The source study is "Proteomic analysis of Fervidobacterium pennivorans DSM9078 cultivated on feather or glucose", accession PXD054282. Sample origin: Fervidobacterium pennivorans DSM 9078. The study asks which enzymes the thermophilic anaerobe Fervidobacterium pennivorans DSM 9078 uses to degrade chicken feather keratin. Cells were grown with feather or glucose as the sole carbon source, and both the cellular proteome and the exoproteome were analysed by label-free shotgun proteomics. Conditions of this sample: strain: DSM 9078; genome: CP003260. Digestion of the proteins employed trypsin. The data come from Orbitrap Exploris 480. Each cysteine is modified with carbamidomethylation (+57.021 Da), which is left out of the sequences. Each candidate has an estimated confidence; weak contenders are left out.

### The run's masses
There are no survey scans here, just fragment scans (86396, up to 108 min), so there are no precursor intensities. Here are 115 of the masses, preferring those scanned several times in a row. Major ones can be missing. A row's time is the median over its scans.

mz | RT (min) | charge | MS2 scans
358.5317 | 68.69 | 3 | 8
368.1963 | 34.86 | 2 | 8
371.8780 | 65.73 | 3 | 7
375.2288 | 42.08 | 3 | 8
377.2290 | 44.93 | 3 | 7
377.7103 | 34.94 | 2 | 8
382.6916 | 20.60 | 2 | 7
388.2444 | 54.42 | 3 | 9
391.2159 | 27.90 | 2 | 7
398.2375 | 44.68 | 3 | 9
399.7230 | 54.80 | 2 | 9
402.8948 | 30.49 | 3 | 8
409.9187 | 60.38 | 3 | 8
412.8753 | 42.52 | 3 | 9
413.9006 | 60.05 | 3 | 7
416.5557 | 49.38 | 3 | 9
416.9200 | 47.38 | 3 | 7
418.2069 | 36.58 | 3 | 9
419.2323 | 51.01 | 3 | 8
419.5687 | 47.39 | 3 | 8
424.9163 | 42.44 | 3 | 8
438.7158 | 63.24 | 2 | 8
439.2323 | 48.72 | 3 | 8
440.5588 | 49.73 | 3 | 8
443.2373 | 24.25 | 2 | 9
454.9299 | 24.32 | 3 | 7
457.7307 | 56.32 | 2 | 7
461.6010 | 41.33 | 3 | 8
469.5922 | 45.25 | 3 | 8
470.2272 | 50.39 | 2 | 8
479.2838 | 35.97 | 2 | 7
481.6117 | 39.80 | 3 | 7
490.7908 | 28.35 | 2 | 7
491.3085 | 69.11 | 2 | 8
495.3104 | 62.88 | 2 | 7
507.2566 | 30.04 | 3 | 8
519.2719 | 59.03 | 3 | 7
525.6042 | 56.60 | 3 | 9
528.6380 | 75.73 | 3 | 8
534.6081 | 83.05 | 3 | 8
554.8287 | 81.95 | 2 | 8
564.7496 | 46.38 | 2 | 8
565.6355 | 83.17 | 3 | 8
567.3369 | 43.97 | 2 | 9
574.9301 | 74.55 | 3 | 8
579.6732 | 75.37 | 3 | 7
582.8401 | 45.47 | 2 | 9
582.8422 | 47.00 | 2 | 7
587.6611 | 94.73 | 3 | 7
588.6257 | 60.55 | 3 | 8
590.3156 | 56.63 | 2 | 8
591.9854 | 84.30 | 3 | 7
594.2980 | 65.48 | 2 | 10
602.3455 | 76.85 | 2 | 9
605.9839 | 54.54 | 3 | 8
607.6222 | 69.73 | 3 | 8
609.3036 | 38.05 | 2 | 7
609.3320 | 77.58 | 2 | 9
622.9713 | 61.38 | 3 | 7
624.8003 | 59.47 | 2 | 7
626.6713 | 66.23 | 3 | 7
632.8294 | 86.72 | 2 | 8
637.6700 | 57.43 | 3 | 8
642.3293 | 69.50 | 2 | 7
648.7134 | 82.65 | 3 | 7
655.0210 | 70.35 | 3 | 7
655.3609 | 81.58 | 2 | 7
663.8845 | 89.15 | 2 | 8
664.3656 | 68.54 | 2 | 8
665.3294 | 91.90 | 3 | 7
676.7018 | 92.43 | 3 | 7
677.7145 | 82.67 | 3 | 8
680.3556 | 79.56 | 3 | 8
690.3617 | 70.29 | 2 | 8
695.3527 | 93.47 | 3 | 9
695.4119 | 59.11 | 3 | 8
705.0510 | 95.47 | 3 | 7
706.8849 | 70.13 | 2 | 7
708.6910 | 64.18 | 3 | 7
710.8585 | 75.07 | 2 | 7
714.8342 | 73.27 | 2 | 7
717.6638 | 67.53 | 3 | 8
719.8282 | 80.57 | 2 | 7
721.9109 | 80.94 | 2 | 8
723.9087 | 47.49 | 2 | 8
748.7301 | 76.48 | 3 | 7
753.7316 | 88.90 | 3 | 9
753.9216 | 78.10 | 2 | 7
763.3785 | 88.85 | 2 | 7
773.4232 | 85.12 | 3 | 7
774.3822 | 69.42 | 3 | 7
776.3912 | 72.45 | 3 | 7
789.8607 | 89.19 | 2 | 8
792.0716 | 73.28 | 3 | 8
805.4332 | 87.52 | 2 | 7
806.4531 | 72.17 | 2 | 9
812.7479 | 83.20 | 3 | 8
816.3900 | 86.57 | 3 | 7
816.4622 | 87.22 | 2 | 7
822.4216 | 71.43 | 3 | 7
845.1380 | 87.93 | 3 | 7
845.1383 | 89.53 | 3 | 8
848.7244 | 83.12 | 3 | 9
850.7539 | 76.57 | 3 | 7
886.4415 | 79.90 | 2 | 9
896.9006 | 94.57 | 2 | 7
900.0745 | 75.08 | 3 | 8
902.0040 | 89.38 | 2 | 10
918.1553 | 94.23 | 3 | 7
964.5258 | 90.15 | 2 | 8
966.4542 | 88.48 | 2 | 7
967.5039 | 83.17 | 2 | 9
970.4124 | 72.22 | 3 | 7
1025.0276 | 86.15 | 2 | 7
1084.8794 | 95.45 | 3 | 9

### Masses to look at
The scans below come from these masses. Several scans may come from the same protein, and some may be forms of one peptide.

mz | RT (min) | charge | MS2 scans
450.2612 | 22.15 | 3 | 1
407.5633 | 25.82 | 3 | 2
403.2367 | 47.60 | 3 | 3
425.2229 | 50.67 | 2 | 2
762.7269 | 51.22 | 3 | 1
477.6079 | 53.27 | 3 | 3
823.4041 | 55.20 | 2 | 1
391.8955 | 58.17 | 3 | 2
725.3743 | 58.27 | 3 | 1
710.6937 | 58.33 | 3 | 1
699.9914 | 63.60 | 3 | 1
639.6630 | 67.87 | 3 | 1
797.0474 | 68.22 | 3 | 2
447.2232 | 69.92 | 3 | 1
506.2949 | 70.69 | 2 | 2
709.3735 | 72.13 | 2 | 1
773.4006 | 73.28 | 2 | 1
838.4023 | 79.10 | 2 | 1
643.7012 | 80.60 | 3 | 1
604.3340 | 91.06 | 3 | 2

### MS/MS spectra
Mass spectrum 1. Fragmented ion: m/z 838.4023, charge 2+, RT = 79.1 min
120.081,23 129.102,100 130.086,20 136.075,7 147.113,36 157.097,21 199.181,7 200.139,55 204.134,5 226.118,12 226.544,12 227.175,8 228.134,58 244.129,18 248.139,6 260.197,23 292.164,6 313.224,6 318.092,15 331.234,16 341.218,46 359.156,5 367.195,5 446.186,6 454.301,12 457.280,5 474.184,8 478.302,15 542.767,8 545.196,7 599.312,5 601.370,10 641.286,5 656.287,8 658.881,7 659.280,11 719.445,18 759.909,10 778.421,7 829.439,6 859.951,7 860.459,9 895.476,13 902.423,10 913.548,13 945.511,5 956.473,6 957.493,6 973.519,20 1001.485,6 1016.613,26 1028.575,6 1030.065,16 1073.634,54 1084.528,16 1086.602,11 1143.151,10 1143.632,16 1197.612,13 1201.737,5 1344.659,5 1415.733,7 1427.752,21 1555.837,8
Matches:
1) QFGDGGLVFVSSDYGK (prob. 90%)
Annotation:
F immonium: 120.08
y1-H2O: 129.10
y1-NH3: 130.09
Y immonium: 136.08
y1: 147.11
y2: 204.13
a2: 248.14
y3: 367.20
b6-NH3: 545.20
y6: 656.29
y8: 902.42
y9: 1001.49
Apparently also in the isolation window: NILLLGVAYKGNIDDLRESPALK/3 at m/z 838.14, with b2 228.13, y2 260.20, y3 331.23, b3 341.22, b4 454.30, y8 913.55, y9 1028.58, y13 1427.75, y14 1555.84

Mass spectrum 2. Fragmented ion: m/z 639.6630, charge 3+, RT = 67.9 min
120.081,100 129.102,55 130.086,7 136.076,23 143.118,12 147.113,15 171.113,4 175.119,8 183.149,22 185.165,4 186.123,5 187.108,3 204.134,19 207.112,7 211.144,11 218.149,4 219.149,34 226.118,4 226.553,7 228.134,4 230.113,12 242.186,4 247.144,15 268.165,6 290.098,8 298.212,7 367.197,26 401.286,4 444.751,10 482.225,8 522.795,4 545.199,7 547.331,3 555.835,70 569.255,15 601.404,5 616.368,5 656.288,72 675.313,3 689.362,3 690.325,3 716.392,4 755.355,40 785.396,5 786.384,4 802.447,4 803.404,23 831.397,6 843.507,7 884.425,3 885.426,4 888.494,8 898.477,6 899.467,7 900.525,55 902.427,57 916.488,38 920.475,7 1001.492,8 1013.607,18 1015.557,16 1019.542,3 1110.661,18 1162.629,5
Against scan 1, the neutral mass is about 241.18 Da heavier. Recurring here: that scan's y1, y2, y3, y6, y8 and y9.
Matches:
1) IKQFGDGGLVFVSSDYGK (prob. 99%)
Annotation:
F immonium: 120.08
y1-H2O: 129.10
y1-NH3: 130.09
Y immonium: 136.08
internal GL-CO: 143.12
y1: 147.11
internal GL: 171.11
y2-H2O: 186.12
y2-NH3: 187.11
y2: 204.13
internal VF-CO: 219.15
internal GGL: 228.13
b2: 242.19
internal VF: 247.14
internal SSD: 290.10
y3: 367.20
y4: 482.23
y5: 569.26
y6: 656.29
b6: 689.36
y7: 755.36
b8-H2O: 785.40
b8-NH3: 786.38
b8: 803.40
a9: 888.49
b9-H2O: 898.48
b9-NH3: 899.47
y8: 902.43
b9: 916.49
y9: 1001.49
b10: 1015.56
b11: 1162.63

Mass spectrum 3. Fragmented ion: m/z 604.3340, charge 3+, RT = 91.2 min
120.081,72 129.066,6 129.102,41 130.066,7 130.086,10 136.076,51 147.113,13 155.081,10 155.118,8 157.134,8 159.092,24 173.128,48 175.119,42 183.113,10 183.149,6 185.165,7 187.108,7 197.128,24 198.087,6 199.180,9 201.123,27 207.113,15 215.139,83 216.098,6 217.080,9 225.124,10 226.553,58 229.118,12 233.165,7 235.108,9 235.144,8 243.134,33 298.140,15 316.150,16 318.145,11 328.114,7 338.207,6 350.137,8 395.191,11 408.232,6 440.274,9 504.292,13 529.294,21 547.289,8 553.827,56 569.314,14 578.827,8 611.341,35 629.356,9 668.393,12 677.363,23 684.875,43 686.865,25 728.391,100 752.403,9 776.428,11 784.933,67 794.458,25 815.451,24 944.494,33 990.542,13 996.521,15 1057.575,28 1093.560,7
Matches:
1) ELLSFDVGRPVFYLR (prob. 99%)
Annotation:
F immonium: 120.08
Y immonium: 136.08
internal LS-CO: 173.13
y1: 175.12
internal LS-H2O: 183.11
internal PV: 197.13
internal LS: 201.12
internal SF-CO: 207.11
a2: 215.14
b2-H2O: 225.12
internal SF: 235.11
b2: 243.13
b3-H2O: 338.21
internal SFD: 350.14
y8^2: 504.29
y9^2: 553.83
y10^2: 611.34
y11^2: 684.88
y12^2: 728.39
y13^2: 784.93
y6: 794.46

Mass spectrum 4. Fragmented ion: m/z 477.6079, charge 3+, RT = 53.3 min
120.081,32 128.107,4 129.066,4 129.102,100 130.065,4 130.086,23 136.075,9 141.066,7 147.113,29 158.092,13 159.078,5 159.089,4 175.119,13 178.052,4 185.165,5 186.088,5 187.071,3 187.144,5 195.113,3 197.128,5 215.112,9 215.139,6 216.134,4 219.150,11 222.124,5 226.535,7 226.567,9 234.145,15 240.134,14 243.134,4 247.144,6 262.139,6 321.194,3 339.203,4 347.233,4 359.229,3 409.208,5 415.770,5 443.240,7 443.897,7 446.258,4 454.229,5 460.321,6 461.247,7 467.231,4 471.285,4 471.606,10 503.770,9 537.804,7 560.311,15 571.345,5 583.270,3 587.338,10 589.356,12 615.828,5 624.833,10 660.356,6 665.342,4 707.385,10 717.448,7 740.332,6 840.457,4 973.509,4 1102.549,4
Matches:
1) EKVDELKELLSK (prob. 99%)
Annotation:
y1-H2O: 129.10
y1-NH3: 130.09
y1: 147.11
y2-H2O: 216.13
y2: 234.15
b2-H2O: 240.13
b3-H2O: 339.20
y3: 347.23
y6^2: 359.23
y7^2: 415.77
b4-H2O: 454.23
y8-H2O^2: 471.29
precursor-H2O^3: 471.61
y9^2: 537.80
y5-H2O: 571.35
b5-H2O: 583.27
y10^2: 587.34
y5: 589.36
y6: 717.45

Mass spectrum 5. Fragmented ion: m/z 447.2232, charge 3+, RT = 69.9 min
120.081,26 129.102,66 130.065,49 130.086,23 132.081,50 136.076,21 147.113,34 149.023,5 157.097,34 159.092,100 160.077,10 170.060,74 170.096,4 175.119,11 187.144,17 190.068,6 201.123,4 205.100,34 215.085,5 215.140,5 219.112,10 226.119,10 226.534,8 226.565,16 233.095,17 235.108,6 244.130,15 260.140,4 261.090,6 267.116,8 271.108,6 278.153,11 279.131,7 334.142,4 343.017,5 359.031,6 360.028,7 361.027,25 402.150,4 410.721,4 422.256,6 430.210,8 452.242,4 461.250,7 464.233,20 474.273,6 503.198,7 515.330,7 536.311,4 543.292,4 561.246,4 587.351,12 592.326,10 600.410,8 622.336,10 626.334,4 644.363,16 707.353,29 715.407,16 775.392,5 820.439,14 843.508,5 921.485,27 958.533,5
Matches:
1) WTMTIDKWMK (prob. 99%)
Annotation:
y1-H2O: 129.10
y1-NH3: 130.09
y1: 147.11
W immonium: 159.09
a2: 260.14
y2: 278.15
internal TMT: 334.14
y6^2: 410.72
internal DKW: 430.21
y7-H2O^2: 452.24
y7^2: 461.25
y3: 464.23
internal IDKW: 543.29
internal DKWM: 561.25
y4: 592.33
y5: 707.35
y6: 820.44
y7: 921.49

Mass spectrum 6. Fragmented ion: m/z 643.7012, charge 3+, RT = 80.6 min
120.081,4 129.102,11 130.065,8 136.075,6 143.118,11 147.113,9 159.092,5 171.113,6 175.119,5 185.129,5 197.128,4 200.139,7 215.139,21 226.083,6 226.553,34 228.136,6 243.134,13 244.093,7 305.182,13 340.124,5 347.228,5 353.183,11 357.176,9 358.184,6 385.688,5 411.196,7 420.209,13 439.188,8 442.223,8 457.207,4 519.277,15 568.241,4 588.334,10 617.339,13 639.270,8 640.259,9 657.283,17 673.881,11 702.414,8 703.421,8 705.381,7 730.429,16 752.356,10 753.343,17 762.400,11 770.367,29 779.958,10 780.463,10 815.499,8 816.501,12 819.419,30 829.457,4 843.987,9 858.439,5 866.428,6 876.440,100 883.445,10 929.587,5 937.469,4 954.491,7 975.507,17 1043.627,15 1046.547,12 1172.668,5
Matches:
1) EIQVLIGISSYRNPLAR (prob. 45%)
2) ELQVLIGISSYRNPLAR (prob. 45%)
Annotation for the leading candidate:
Y immonium: 136.08
y1: 175.12
a2: 215.14
b2: 243.13
b3-H2O: 353.18
y11^2: 617.34
y12^2: 673.88
y13^2: 730.43
y14^2: 779.96
y14^2+i: 780.46
y15^2: 843.99
y9-NH3: 1046.55
Apparently also in the isolation window: IENLLNQLSLK/2 at m/z 642.88, with y1 147.11, y3 347.23, b3 357.18, y6 702.41, y7 815.50

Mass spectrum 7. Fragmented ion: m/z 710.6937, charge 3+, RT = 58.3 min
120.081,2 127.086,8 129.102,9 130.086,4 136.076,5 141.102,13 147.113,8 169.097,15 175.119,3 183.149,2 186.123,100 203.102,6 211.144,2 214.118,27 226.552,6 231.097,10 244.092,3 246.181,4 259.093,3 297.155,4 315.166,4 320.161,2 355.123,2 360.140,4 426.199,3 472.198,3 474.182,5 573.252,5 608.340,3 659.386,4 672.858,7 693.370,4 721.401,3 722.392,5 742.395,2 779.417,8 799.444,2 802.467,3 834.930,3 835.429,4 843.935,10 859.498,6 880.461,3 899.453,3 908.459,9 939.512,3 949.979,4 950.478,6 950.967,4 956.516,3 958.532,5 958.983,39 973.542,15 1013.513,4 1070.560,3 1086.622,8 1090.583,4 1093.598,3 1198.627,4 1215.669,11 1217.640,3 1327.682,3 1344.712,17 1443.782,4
Matches:
1) NVTEENVEEINSLREQVK (prob. 99%)
Annotation:
y1-H2O: 129.10
y1-NH3: 130.09
y1: 147.11
a2: 186.12
internal TE-CO: 203.10
b2: 214.12
internal TE: 231.10
internal EN: 244.09
y2: 246.18
internal EE: 259.09
b3-H2O: 297.16
b3: 315.17
internal TEE: 360.14
b4-H2O: 426.20
internal TEEN: 474.18
b5: 573.25
y10^2: 608.34
y5: 659.39
y11^2: 672.86
y12^2: 722.39
y13^2: 779.42
y14-H2O^2: 834.93
y14-NH3^2: 835.43
y14^2: 843.94
y7: 859.50
y15-H2O^2: 899.45
y15^2: 908.46
y16-H2O^2: 949.98
y16-H2O^2+i: 950.48
y8-NH3: 956.52
y16^2: 958.98
y8: 973.54
y9: 1086.62
y10: 1215.67
y11-NH3: 1327.68
y11: 1344.71
y12: 1443.78

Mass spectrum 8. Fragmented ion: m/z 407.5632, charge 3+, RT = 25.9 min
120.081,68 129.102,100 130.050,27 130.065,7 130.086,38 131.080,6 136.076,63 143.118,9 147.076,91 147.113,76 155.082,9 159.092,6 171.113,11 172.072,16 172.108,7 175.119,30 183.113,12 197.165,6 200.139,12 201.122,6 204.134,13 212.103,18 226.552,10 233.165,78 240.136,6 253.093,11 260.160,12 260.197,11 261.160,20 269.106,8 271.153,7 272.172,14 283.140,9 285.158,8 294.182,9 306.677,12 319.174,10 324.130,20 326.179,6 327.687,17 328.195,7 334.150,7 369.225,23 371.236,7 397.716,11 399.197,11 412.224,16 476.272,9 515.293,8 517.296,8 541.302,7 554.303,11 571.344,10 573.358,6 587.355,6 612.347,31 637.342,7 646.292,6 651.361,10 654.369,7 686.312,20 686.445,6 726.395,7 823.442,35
Matches:
1) LGNIPNPPKDR (prob. 99%)
Annotation:
a2: 143.12
b2: 171.11
y1: 175.12
b3: 285.16
y5^2: 306.68
y7^2: 412.22
y4: 515.29
y10^2: 554.30
y5: 612.35
y6: 726.40
y7: 823.44

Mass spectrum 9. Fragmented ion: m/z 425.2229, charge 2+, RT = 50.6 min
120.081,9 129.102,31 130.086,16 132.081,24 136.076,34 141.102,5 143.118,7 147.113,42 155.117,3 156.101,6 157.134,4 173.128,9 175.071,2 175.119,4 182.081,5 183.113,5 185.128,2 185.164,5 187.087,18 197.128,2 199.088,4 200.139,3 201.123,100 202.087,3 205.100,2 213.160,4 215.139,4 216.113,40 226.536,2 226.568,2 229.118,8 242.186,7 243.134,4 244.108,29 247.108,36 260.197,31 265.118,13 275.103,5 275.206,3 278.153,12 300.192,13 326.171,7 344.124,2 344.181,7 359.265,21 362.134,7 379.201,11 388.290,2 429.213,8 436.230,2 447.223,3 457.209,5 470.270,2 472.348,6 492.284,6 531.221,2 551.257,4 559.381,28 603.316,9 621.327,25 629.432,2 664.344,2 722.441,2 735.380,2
Matches:
1) DIELTMK (prob. 95%)
Annotation:
y1-H2O: 129.10
y1-NH3: 130.09
y1: 147.11
a2: 201.12
b2: 229.12
y2: 278.15
internal ELT-H2O: 326.17
internal ELT: 344.18
y3: 379.20
y4: 492.28
y5-H2O: 603.32
y5: 621.33

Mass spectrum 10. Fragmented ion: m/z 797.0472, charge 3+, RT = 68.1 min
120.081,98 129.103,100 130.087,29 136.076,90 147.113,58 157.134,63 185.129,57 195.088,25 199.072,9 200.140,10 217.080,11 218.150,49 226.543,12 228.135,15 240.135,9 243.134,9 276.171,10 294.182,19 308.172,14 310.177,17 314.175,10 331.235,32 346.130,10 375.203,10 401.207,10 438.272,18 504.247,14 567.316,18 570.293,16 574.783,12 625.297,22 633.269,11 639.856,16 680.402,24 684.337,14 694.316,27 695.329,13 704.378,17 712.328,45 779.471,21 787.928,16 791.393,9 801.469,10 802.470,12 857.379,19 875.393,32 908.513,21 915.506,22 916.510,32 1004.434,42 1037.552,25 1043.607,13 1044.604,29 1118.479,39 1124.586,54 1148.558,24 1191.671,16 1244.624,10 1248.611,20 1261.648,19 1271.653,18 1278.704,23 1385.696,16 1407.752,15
Matches:
1) HGITSESYENFSEEVLEKYK (prob. 99%)
Annotation:
F immonium: 120.08
y1-H2O: 129.10
y1-NH3: 130.09
Y immonium: 136.08
y1: 147.11
b2: 195.09
internal LE: 243.13
b3: 308.17
y2: 310.18
y3: 438.27
y4: 567.32
b6: 625.30
y5: 680.40
a7: 684.34
b7-H2O: 694.32
b7: 712.33
y6: 779.47
b8-H2O: 857.38
b8: 875.39
y7: 908.51
b9: 1004.43
y8: 1037.55
b10: 1118.48
y9: 1124.59
y10: 1271.65
y11: 1385.70
Apparently also in the isolation window: ALESFKNWNGILAK/2 at m/z 795.94, with b2 185.13, y2 218.15, y3 331.24, b4 401.21, y7 801.47, y8 915.51, y9 1043.61

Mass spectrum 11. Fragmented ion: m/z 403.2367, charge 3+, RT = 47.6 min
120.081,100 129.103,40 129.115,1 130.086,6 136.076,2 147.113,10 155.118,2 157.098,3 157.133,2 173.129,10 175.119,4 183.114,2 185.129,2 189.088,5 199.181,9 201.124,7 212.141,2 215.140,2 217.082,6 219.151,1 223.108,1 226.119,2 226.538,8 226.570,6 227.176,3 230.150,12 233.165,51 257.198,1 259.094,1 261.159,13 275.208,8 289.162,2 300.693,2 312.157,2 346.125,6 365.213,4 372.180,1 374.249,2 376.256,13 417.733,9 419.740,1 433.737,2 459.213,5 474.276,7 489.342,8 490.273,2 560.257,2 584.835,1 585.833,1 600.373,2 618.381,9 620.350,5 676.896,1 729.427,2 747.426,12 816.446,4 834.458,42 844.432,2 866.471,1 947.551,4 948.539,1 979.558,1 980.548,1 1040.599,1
Matches:
1) FILSEEITKK (prob. 99%)
Annotation:
F immonium: 120.08
y1-H2O: 129.10
y1-NH3: 130.09
y1: 147.11
internal LS-CO: 173.13
internal LS-H2O: 183.11
internal SE-CO: 189.09
internal IL-CO: 199.18
internal LS: 201.12
internal TK-H2O: 212.14
internal IT: 215.14
internal SE: 217.08
internal IL: 227.18
internal TK: 230.15
a2: 233.17
y2-H2O: 257.20
internal EE: 259.09
b2: 261.16
y2: 275.21
y5-H2O^2: 300.69
internal SEE: 346.13
y6-H2O^2: 365.21
internal EEI: 372.18
b3: 374.25
y3: 376.26
y7^2: 417.73
internal LSEE: 459.21
y8^2: 474.28
y4: 489.34
y5-H2O: 600.37
y5: 618.38
y6: 747.43
y7-H2O: 816.45
y7: 834.46
y8: 947.55

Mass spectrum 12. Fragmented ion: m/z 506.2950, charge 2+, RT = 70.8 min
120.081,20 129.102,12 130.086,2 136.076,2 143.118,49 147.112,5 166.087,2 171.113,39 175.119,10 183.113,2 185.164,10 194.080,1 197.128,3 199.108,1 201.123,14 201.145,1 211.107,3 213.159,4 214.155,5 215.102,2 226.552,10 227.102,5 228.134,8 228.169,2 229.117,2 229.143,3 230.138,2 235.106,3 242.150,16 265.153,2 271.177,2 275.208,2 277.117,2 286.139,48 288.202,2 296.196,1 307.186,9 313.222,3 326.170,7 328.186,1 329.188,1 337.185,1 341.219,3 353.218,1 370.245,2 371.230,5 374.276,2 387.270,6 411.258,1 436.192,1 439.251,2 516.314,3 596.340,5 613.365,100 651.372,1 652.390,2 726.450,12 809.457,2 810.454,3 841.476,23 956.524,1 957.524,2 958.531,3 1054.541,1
Matches:
1) GLDIPEVIR (prob. 99%)
Annotation:
a2: 143.12
b2: 171.11
y1: 175.12
internal VI-CO: 185.16
internal PE-CO: 199.11
internal LD-CO: 201.12
internal VI: 213.16
internal PE: 227.10
internal LD: 229.12
y2-NH3: 271.18
b3: 286.14
y2: 288.20
y5^2: 307.19
internal DIP: 326.17
y3-NH3: 370.25
y3: 387.27
internal LDIP: 439.25
y4: 516.31
y5-NH3: 596.34
y5: 613.37
y6: 726.45
y7: 841.48

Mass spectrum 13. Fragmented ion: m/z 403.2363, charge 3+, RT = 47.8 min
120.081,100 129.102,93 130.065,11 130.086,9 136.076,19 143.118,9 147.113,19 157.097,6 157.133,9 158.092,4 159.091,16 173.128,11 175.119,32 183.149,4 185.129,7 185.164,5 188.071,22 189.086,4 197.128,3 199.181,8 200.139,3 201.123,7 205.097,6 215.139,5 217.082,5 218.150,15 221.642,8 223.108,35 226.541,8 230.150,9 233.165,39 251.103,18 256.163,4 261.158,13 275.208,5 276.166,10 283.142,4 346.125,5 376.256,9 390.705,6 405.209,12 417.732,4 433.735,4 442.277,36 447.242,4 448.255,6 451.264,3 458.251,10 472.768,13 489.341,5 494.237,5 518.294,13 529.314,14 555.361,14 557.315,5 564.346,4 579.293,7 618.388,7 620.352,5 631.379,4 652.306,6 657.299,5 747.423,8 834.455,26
The same precursor as scan 11 and at about the same time. The peaks in common include that scan's y1, y2, y3, y4, y5, y6, y7 and y7^2.
Matches:
1) FILSEEITKK (prob. 99%)
Annotation:
F immonium: 120.08
y1-H2O: 129.10
y1-NH3: 130.09
y1: 147.11
a2: 233.17
b2: 261.16
y2: 275.21
internal SEE: 346.13
y3: 376.26
y7^2: 417.73
y4: 489.34
y5: 618.39
y6: 747.42
y7: 834.46

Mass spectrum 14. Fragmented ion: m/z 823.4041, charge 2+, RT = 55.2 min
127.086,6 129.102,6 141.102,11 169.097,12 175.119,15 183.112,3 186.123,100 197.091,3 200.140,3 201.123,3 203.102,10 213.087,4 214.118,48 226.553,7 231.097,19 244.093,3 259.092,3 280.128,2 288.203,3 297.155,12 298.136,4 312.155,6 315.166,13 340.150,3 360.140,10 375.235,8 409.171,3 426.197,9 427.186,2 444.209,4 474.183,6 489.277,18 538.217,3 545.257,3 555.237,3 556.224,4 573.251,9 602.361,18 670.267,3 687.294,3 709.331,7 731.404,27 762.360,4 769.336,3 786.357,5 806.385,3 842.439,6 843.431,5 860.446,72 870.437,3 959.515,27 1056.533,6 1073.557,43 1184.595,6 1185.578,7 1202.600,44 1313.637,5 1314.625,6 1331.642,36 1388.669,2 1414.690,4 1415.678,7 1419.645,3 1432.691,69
Against scan 7, the neutral mass is about 484.27 Da lighter. Shared peaks include that scan's b2, b3 and b5. Moved by the same mass: that scan's y5 to 175.12 (y1 here), y7 to 375.24 (y3 here), y8 to 489.28 (y4 here), y9 to 602.36 (y5 here), y10 to 731.40 (y6 here).
Matches:
1) NVTEENVEEINSLR (prob. 99%)
Annotation:
y1: 175.12
internal VT-H2O: 183.11
a2: 186.12
b2-NH3: 197.09
internal VT: 201.12
internal TE-CO: 203.10
internal TE-H2O: 213.09
b2: 214.12
internal TE: 231.10
internal EN: 244.09
internal EE: 259.09
y2: 288.20
b3-H2O: 297.16
b3-NH3: 298.14
b3: 315.17
internal TEE: 360.14
y3: 375.24
b4-H2O: 426.20
b4-NH3: 427.19
b4: 444.21
internal TEEN: 474.18
y4: 489.28
a5: 545.26
b5-H2O: 555.24
b5-NH3: 556.22
b5: 573.25
y5: 602.36
b6-NH3: 670.27
b6: 687.29
y6: 731.40
b7-NH3: 769.34
b7: 786.36
y7-H2O: 842.44
y7: 860.45
y8: 959.52
y9-NH3: 1056.53
y9: 1073.56
y10-H2O: 1184.60
y10-NH3: 1185.58
y10: 1202.60
y11-H2O: 1313.64
y11-NH3: 1314.63
y11: 1331.64
y12-H2O: 1414.69
y12: 1432.69

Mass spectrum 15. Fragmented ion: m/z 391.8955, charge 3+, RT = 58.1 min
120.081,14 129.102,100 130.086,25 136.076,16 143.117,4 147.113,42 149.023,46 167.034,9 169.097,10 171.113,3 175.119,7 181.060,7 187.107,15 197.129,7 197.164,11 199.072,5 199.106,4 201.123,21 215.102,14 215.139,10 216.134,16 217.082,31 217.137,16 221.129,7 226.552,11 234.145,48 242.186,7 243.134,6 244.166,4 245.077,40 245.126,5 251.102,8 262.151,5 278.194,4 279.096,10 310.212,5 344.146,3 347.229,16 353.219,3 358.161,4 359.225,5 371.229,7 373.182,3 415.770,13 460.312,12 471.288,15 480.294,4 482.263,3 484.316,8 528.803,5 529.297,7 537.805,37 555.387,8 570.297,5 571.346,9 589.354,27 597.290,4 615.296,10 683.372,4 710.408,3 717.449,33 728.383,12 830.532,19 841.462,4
Against scan 4, this peptide measures about 257.14 Da lighter. The peaks in common include scan 4's y1, y2, y3, y5, y6, y6^2, y7^2 and y9^2.
Matches:
1) VDELKELLSK (prob. 99%)
Annotation:
y1-H2O: 129.10
y1-NH3: 130.09
y1: 147.11
a2: 187.11
internal LS: 201.12
b2: 215.10
internal EL-CO: 215.14
y2-H2O: 216.13
internal DE-CO: 217.08
y2: 234.15
internal LK: 242.19
internal EL: 243.13
internal DE: 245.08
b3: 344.15
y3: 347.23
internal ELK-H2O: 353.22
internal DEL: 358.16
y6^2: 359.23
internal ELK: 371.23
y7^2: 415.77
y4: 460.31
y8-H2O^2: 471.29
y8^2: 480.29
internal LKEL: 484.32
y9-H2O^2: 528.80
y9-NH3^2: 529.30
y9^2: 537.81
y5-H2O: 571.35
y5: 589.35
y6: 717.45
y7: 830.53

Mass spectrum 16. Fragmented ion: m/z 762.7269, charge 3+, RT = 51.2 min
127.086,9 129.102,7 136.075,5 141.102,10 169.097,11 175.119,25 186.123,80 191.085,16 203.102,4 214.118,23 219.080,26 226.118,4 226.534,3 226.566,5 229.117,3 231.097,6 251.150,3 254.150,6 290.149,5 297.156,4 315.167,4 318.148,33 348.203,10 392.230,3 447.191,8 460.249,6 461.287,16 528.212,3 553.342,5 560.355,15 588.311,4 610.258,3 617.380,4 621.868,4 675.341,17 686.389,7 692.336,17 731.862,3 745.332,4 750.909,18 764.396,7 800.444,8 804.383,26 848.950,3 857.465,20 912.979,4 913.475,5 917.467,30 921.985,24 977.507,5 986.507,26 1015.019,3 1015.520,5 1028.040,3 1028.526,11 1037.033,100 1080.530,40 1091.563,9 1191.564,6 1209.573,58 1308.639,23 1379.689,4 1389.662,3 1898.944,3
Compared with scan 7, the neutral mass is about 156.10 Da heavier. Recurring here: scan 7's b2 and b3. Shifted by that mass, divided by the ion's charge: scan 7's y10^2 to 686.39 (y11^2 here), y11^2 to 750.91 (y12^2 here), y12^2 to 800.44 (y13^2 here), y13^2 to 857.47 (y14^2 here), y14^2 to 921.99 (y15^2 here).
Matches:
1) NVTEENVEEINSLREQVKR (prob. 99%)
Annotation:
y1: 175.12
a2: 186.12
internal TE-CO: 203.10
b2: 214.12
internal VE: 229.12
internal TE: 231.10
b3-H2O: 297.16
b3: 315.17
y10^2: 621.87
y11^2: 686.39
y12^2: 750.91
y13^2: 800.44
y14-NH3^2: 848.95
y14^2: 857.47
y15-H2O^2: 912.98
y15-NH3^2: 913.48
y15^2: 921.99
y16-H2O^2: 977.51
y16^2: 986.51
y17-NH3^2: 1028.53
y17^2: 1037.03

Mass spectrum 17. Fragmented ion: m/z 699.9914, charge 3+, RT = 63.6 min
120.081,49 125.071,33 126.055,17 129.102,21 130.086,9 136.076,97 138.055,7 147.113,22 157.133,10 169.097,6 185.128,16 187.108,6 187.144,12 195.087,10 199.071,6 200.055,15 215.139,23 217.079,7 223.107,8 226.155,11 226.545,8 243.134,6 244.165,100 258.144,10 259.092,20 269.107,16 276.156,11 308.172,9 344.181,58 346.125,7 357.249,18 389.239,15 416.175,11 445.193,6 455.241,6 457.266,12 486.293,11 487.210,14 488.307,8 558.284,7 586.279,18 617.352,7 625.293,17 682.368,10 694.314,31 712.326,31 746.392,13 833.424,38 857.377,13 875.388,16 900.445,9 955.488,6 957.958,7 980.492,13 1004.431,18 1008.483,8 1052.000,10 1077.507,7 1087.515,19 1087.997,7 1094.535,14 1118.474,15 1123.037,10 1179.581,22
Relative to scan 10, the neutral mass is about 291.17 Da lighter. The peaks in common include scan 10's b2, b3, b6, b7, b8, b9, b10 and y1. Moved by the same mass: scan 10's y4 to 276.16 (y2 here), y5 to 389.24 (y3 here), y6 to 488.31 (y4 here), y7 to 617.35 (y5 here), y8 to 746.39 (y6 here).
Matches:
1) HGITSESYENFSEEVLEK (prob. 99%)
Annotation:
F immonium: 120.08
y1-H2O: 129.10
y1-NH3: 130.09
Y immonium: 136.08
y1: 147.11
internal IT-CO: 187.14
b2: 195.09
internal SE-H2O: 199.07
internal IT: 215.14
internal SE: 217.08
internal LE: 243.13
y2-H2O: 258.14
internal EE: 259.09
y2: 276.16
b3: 308.17
internal SEE: 346.13
y3: 389.24
internal SEEV: 445.19
y4: 488.31
y5: 617.35
b6: 625.29
precursor-NH3^3: 694.31
b7: 712.33
y6: 746.39
y7: 833.42
b8-H2O: 857.38
b8: 875.39
y8: 980.49
b9: 1004.43
y9-NH3: 1077.51
y9: 1094.54
b10: 1118.47

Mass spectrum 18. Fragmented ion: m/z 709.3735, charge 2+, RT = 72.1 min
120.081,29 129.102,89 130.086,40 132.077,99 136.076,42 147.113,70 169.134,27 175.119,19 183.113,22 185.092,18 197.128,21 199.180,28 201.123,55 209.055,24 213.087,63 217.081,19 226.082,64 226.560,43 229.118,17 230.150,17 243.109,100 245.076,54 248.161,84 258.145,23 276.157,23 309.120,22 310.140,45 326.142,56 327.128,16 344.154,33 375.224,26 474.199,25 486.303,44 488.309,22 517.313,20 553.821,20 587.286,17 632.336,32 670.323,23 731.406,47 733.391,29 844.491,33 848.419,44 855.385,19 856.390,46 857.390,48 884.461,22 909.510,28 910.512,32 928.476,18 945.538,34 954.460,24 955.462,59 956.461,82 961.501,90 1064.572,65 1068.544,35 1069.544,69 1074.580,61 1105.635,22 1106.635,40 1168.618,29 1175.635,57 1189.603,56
Matches:
1) NQTILDNMLVEK (prob. 99%)
Annotation:
y1-H2O: 129.10
y1-NH3: 130.09
y1: 147.11
b2-NH3: 226.08
b2: 243.11
y2-H2O: 258.15
y2: 276.16
b3-NH3: 327.13
b3: 344.15
y3: 375.22
internal LDNM: 474.20
y4: 488.31
y6: 733.39
y7: 848.42
y8: 961.50
y9: 1074.58
y10: 1175.64

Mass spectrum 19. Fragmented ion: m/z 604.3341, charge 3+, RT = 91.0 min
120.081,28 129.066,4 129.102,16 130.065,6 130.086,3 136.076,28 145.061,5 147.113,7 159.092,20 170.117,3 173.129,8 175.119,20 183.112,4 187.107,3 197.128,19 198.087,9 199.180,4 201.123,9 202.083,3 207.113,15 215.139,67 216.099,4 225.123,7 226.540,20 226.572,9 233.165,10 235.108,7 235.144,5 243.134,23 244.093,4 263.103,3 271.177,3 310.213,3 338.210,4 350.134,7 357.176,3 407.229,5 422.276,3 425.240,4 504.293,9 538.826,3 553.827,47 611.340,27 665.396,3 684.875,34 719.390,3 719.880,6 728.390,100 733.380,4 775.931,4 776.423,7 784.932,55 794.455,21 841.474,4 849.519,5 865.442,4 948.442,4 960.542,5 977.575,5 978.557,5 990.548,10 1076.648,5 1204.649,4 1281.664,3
Same precursor as scan 3 and at about the same time. Shared peaks include that scan's y1, y6, y8^2, y9^2, y10^2, y11^2, y12^2 and y13^2.
Matches:
1) ELLSFDVGRPVFYLR (prob. 99%)
Annotation:
F immonium: 120.08
Y immonium: 136.08
internal LS-CO: 173.13
y1: 175.12
internal LS-H2O: 183.11
internal PV: 197.13
internal LS: 201.12
internal SF-CO: 207.11
a2: 215.14
b2-H2O: 225.12
internal SF: 235.11
b2: 243.13
internal FD: 263.10
y2-NH3: 271.18
b3-H2O: 338.21
internal SFD: 350.13
b4-H2O: 425.24
y8^2: 504.29
y9^2: 553.83
y10^2: 611.34
y11^2: 684.88
y12-H2O^2: 719.39
y12-NH3^2: 719.88
y12^2: 728.39
y13-H2O^2: 775.93
y13-NH3^2: 776.42
y13^2: 784.93
y6: 794.46
y14^2: 841.47
y8-NH3: 990.55
y10-NH3: 1204.65

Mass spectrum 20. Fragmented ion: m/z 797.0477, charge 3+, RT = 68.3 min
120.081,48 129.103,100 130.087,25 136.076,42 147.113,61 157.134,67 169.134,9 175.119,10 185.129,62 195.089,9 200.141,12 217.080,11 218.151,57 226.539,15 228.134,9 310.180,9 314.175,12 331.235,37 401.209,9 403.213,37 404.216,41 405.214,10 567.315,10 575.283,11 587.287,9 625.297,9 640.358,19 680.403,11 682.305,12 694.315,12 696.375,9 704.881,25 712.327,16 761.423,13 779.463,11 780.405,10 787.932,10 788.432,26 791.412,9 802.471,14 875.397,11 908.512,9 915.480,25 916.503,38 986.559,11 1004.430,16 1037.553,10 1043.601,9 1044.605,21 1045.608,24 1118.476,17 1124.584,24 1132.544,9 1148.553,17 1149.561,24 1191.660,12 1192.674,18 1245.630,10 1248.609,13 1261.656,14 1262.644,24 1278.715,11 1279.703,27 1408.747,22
The same precursor as scan 10 and at about the same time. Shared peaks include scan 10's y1, y2, y4, y5, y6, y7, y8 and y9.
Matches:
1) HGITSESYENFSEEVLEKYK (prob. 99%)
Annotation:
F immonium: 120.08
y1-H2O: 129.10
y1-NH3: 130.09
Y immonium: 136.08
y1: 147.11
b2: 195.09
y2: 310.18
y4: 567.32
b6: 625.30
y5: 680.40
b7-H2O: 694.32
b7: 712.33
y6: 779.46
b8: 875.40
y7: 908.51
b9: 1004.43
y8: 1037.55
b10: 1118.48
y9: 1124.58

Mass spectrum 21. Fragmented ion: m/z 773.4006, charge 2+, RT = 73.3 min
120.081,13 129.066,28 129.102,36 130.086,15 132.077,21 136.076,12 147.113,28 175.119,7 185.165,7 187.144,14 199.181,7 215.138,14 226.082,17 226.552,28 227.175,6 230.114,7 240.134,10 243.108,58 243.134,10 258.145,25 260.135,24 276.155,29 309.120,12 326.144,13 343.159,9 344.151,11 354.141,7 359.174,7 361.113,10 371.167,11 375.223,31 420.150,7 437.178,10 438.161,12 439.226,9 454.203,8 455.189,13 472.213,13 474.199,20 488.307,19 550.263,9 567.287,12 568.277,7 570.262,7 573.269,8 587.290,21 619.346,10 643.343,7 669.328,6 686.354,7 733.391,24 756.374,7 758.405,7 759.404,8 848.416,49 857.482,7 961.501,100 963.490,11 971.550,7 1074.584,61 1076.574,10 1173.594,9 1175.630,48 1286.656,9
Compared with scan 18, this peptide measures about 128.05 Da heavier. The peaks in common include that scan's y2, y3, y4, y6, y7, y8, y9 and y10. Moved by the same mass: scan 18's b2 to 371.17 (b4 here), b3 to 472.21 (b5 here).
Matches:
1) GANQTILDNMLVEK (prob. 99%)
Annotation:
b2: 129.07
y1-H2O: 129.10
y1-NH3: 130.09
y1: 147.11
internal TI-CO: 187.14
internal IL-CO: 199.18
internal TI: 215.14
b3-NH3: 226.08
internal IL: 227.18
internal QT: 230.11
b3: 243.11
y2-H2O: 258.15
y2: 276.16
internal LDN: 343.16
b4-NH3: 354.14
internal NML: 359.17
b4: 371.17
y3: 375.22
b5-H2O: 454.20
b5-NH3: 455.19
b5: 472.21
internal LDNM: 474.20
y4: 488.31
b6-H2O: 567.29
b6-NH3: 568.28
y5: 619.35
y11-H2O^2: 643.34
y6: 733.39
y7: 848.42
y8: 961.50
y9: 1074.58
y10: 1175.63
y11-NH3: 1286.66

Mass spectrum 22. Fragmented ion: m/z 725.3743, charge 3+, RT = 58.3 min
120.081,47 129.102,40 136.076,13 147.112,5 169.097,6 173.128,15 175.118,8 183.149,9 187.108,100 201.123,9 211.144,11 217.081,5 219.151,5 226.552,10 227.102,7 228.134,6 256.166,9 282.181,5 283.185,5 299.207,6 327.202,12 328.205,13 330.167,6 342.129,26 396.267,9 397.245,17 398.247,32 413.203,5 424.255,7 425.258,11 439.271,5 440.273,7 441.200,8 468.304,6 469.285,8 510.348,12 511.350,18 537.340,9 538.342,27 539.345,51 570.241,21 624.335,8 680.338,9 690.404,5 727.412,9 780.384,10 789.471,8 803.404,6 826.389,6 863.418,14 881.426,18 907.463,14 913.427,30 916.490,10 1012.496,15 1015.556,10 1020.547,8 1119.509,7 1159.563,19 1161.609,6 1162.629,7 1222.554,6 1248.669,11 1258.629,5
Relative to scan 2, the neutral mass is about 257.13 Da heavier. The peaks in common include that scan's b8, b9, b10, b11 and y1. Moved by the same mass: that scan's y3 to 624.34 (y5 here), y5 to 826.39 (y7 here), y6 to 913.43 (y8 here), y7 to 1012.50 (y9 here), y8 to 1159.56 (y10 here).
Matches:
1) IKQFGDGGLVFVSSDYGKEK (prob. 90%)
Annotation:
F immonium: 120.08
y1-H2O: 129.10
Y immonium: 136.08
y1: 147.11
internal GGL: 228.13
internal GGLV: 327.20
y5: 624.34
b8: 803.40
y7: 826.39
y8: 913.43
b9: 916.49
y9: 1012.50
b10: 1015.56
y10: 1159.56
b11: 1162.63
y11: 1258.63

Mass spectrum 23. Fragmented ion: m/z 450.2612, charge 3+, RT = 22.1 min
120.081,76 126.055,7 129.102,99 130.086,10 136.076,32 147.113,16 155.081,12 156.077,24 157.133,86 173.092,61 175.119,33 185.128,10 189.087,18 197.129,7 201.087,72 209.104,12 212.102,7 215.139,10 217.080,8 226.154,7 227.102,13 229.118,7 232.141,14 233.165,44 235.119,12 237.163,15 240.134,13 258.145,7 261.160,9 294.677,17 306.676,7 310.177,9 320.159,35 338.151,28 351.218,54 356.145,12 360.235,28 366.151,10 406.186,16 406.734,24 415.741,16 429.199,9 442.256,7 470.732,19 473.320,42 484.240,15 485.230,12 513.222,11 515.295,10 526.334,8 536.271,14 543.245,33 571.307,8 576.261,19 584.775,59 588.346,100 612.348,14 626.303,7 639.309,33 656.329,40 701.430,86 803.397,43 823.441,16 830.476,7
Relative to scan 8, this peptide measures about 128.09 Da heavier. Recurring here: scan 8's y1, y4, y5, y5^2 and y7.
Matches:
1) KLGNIPNPPKDR (prob. 90%)
Annotation:
y1: 175.12
y5^2: 306.68
y4: 515.30
b5: 526.33
y5: 612.35
y7: 823.44

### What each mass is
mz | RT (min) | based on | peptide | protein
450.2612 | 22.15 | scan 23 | KLGNIPNPPKDR | rgy
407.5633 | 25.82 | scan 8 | LGNIPNPPKDR | rgy
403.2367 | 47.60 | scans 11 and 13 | FILSEEITKK | rgy
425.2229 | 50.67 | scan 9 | DIELTMK | rgy
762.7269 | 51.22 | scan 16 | NVTEENVEEINSLREQVKR | rgy
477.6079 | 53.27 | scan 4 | EKVDELKELLSK | rgy
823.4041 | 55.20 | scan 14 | NVTEENVEEINSLR | rgy
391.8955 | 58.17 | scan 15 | VDELKELLSK | rgy
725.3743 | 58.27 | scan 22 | IKQFGDGGLVFVSSDYGKEK | rgy
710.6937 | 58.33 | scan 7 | NVTEENVEEINSLREQVK | rgy
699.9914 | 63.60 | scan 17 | HGITSESYENFSEEVLEK | rgy
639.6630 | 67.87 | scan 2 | IKQFGDGGLVFVSSDYGK | rgy
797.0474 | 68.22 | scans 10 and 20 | HGITSESYENFSEEVLEKYK | rgy
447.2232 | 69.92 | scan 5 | WTMTIDKWMK | rgy
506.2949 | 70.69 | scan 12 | GLDIPEVIR | rgy
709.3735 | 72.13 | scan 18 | NQTILDNMLVEK | rgy
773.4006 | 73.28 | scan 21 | GANQTILDNMLVEK | rgy
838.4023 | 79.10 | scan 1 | QFGDGGLVFVSSDYGK | rgy
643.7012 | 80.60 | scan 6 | EIQVLIGISSYRNPLAR (I or L uncertain) | rgy
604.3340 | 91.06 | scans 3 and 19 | ELLSFDVGRPVFYLR | rgy

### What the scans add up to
- Scans 1, 2, 3, 4, 5, 6, 7, 8, 9, 10, 11, 12, 13, 14, 15, 16, 17, 18, 19, 20, 21, 22 and 23: 20 peptides of Reverse gyrase (rgy, H9UDK4). These scans cover residues 232-238, 245-263, 291-305, 315-378, 381-406, 449-458, 462-473 and 484-493 of its 1146 residues.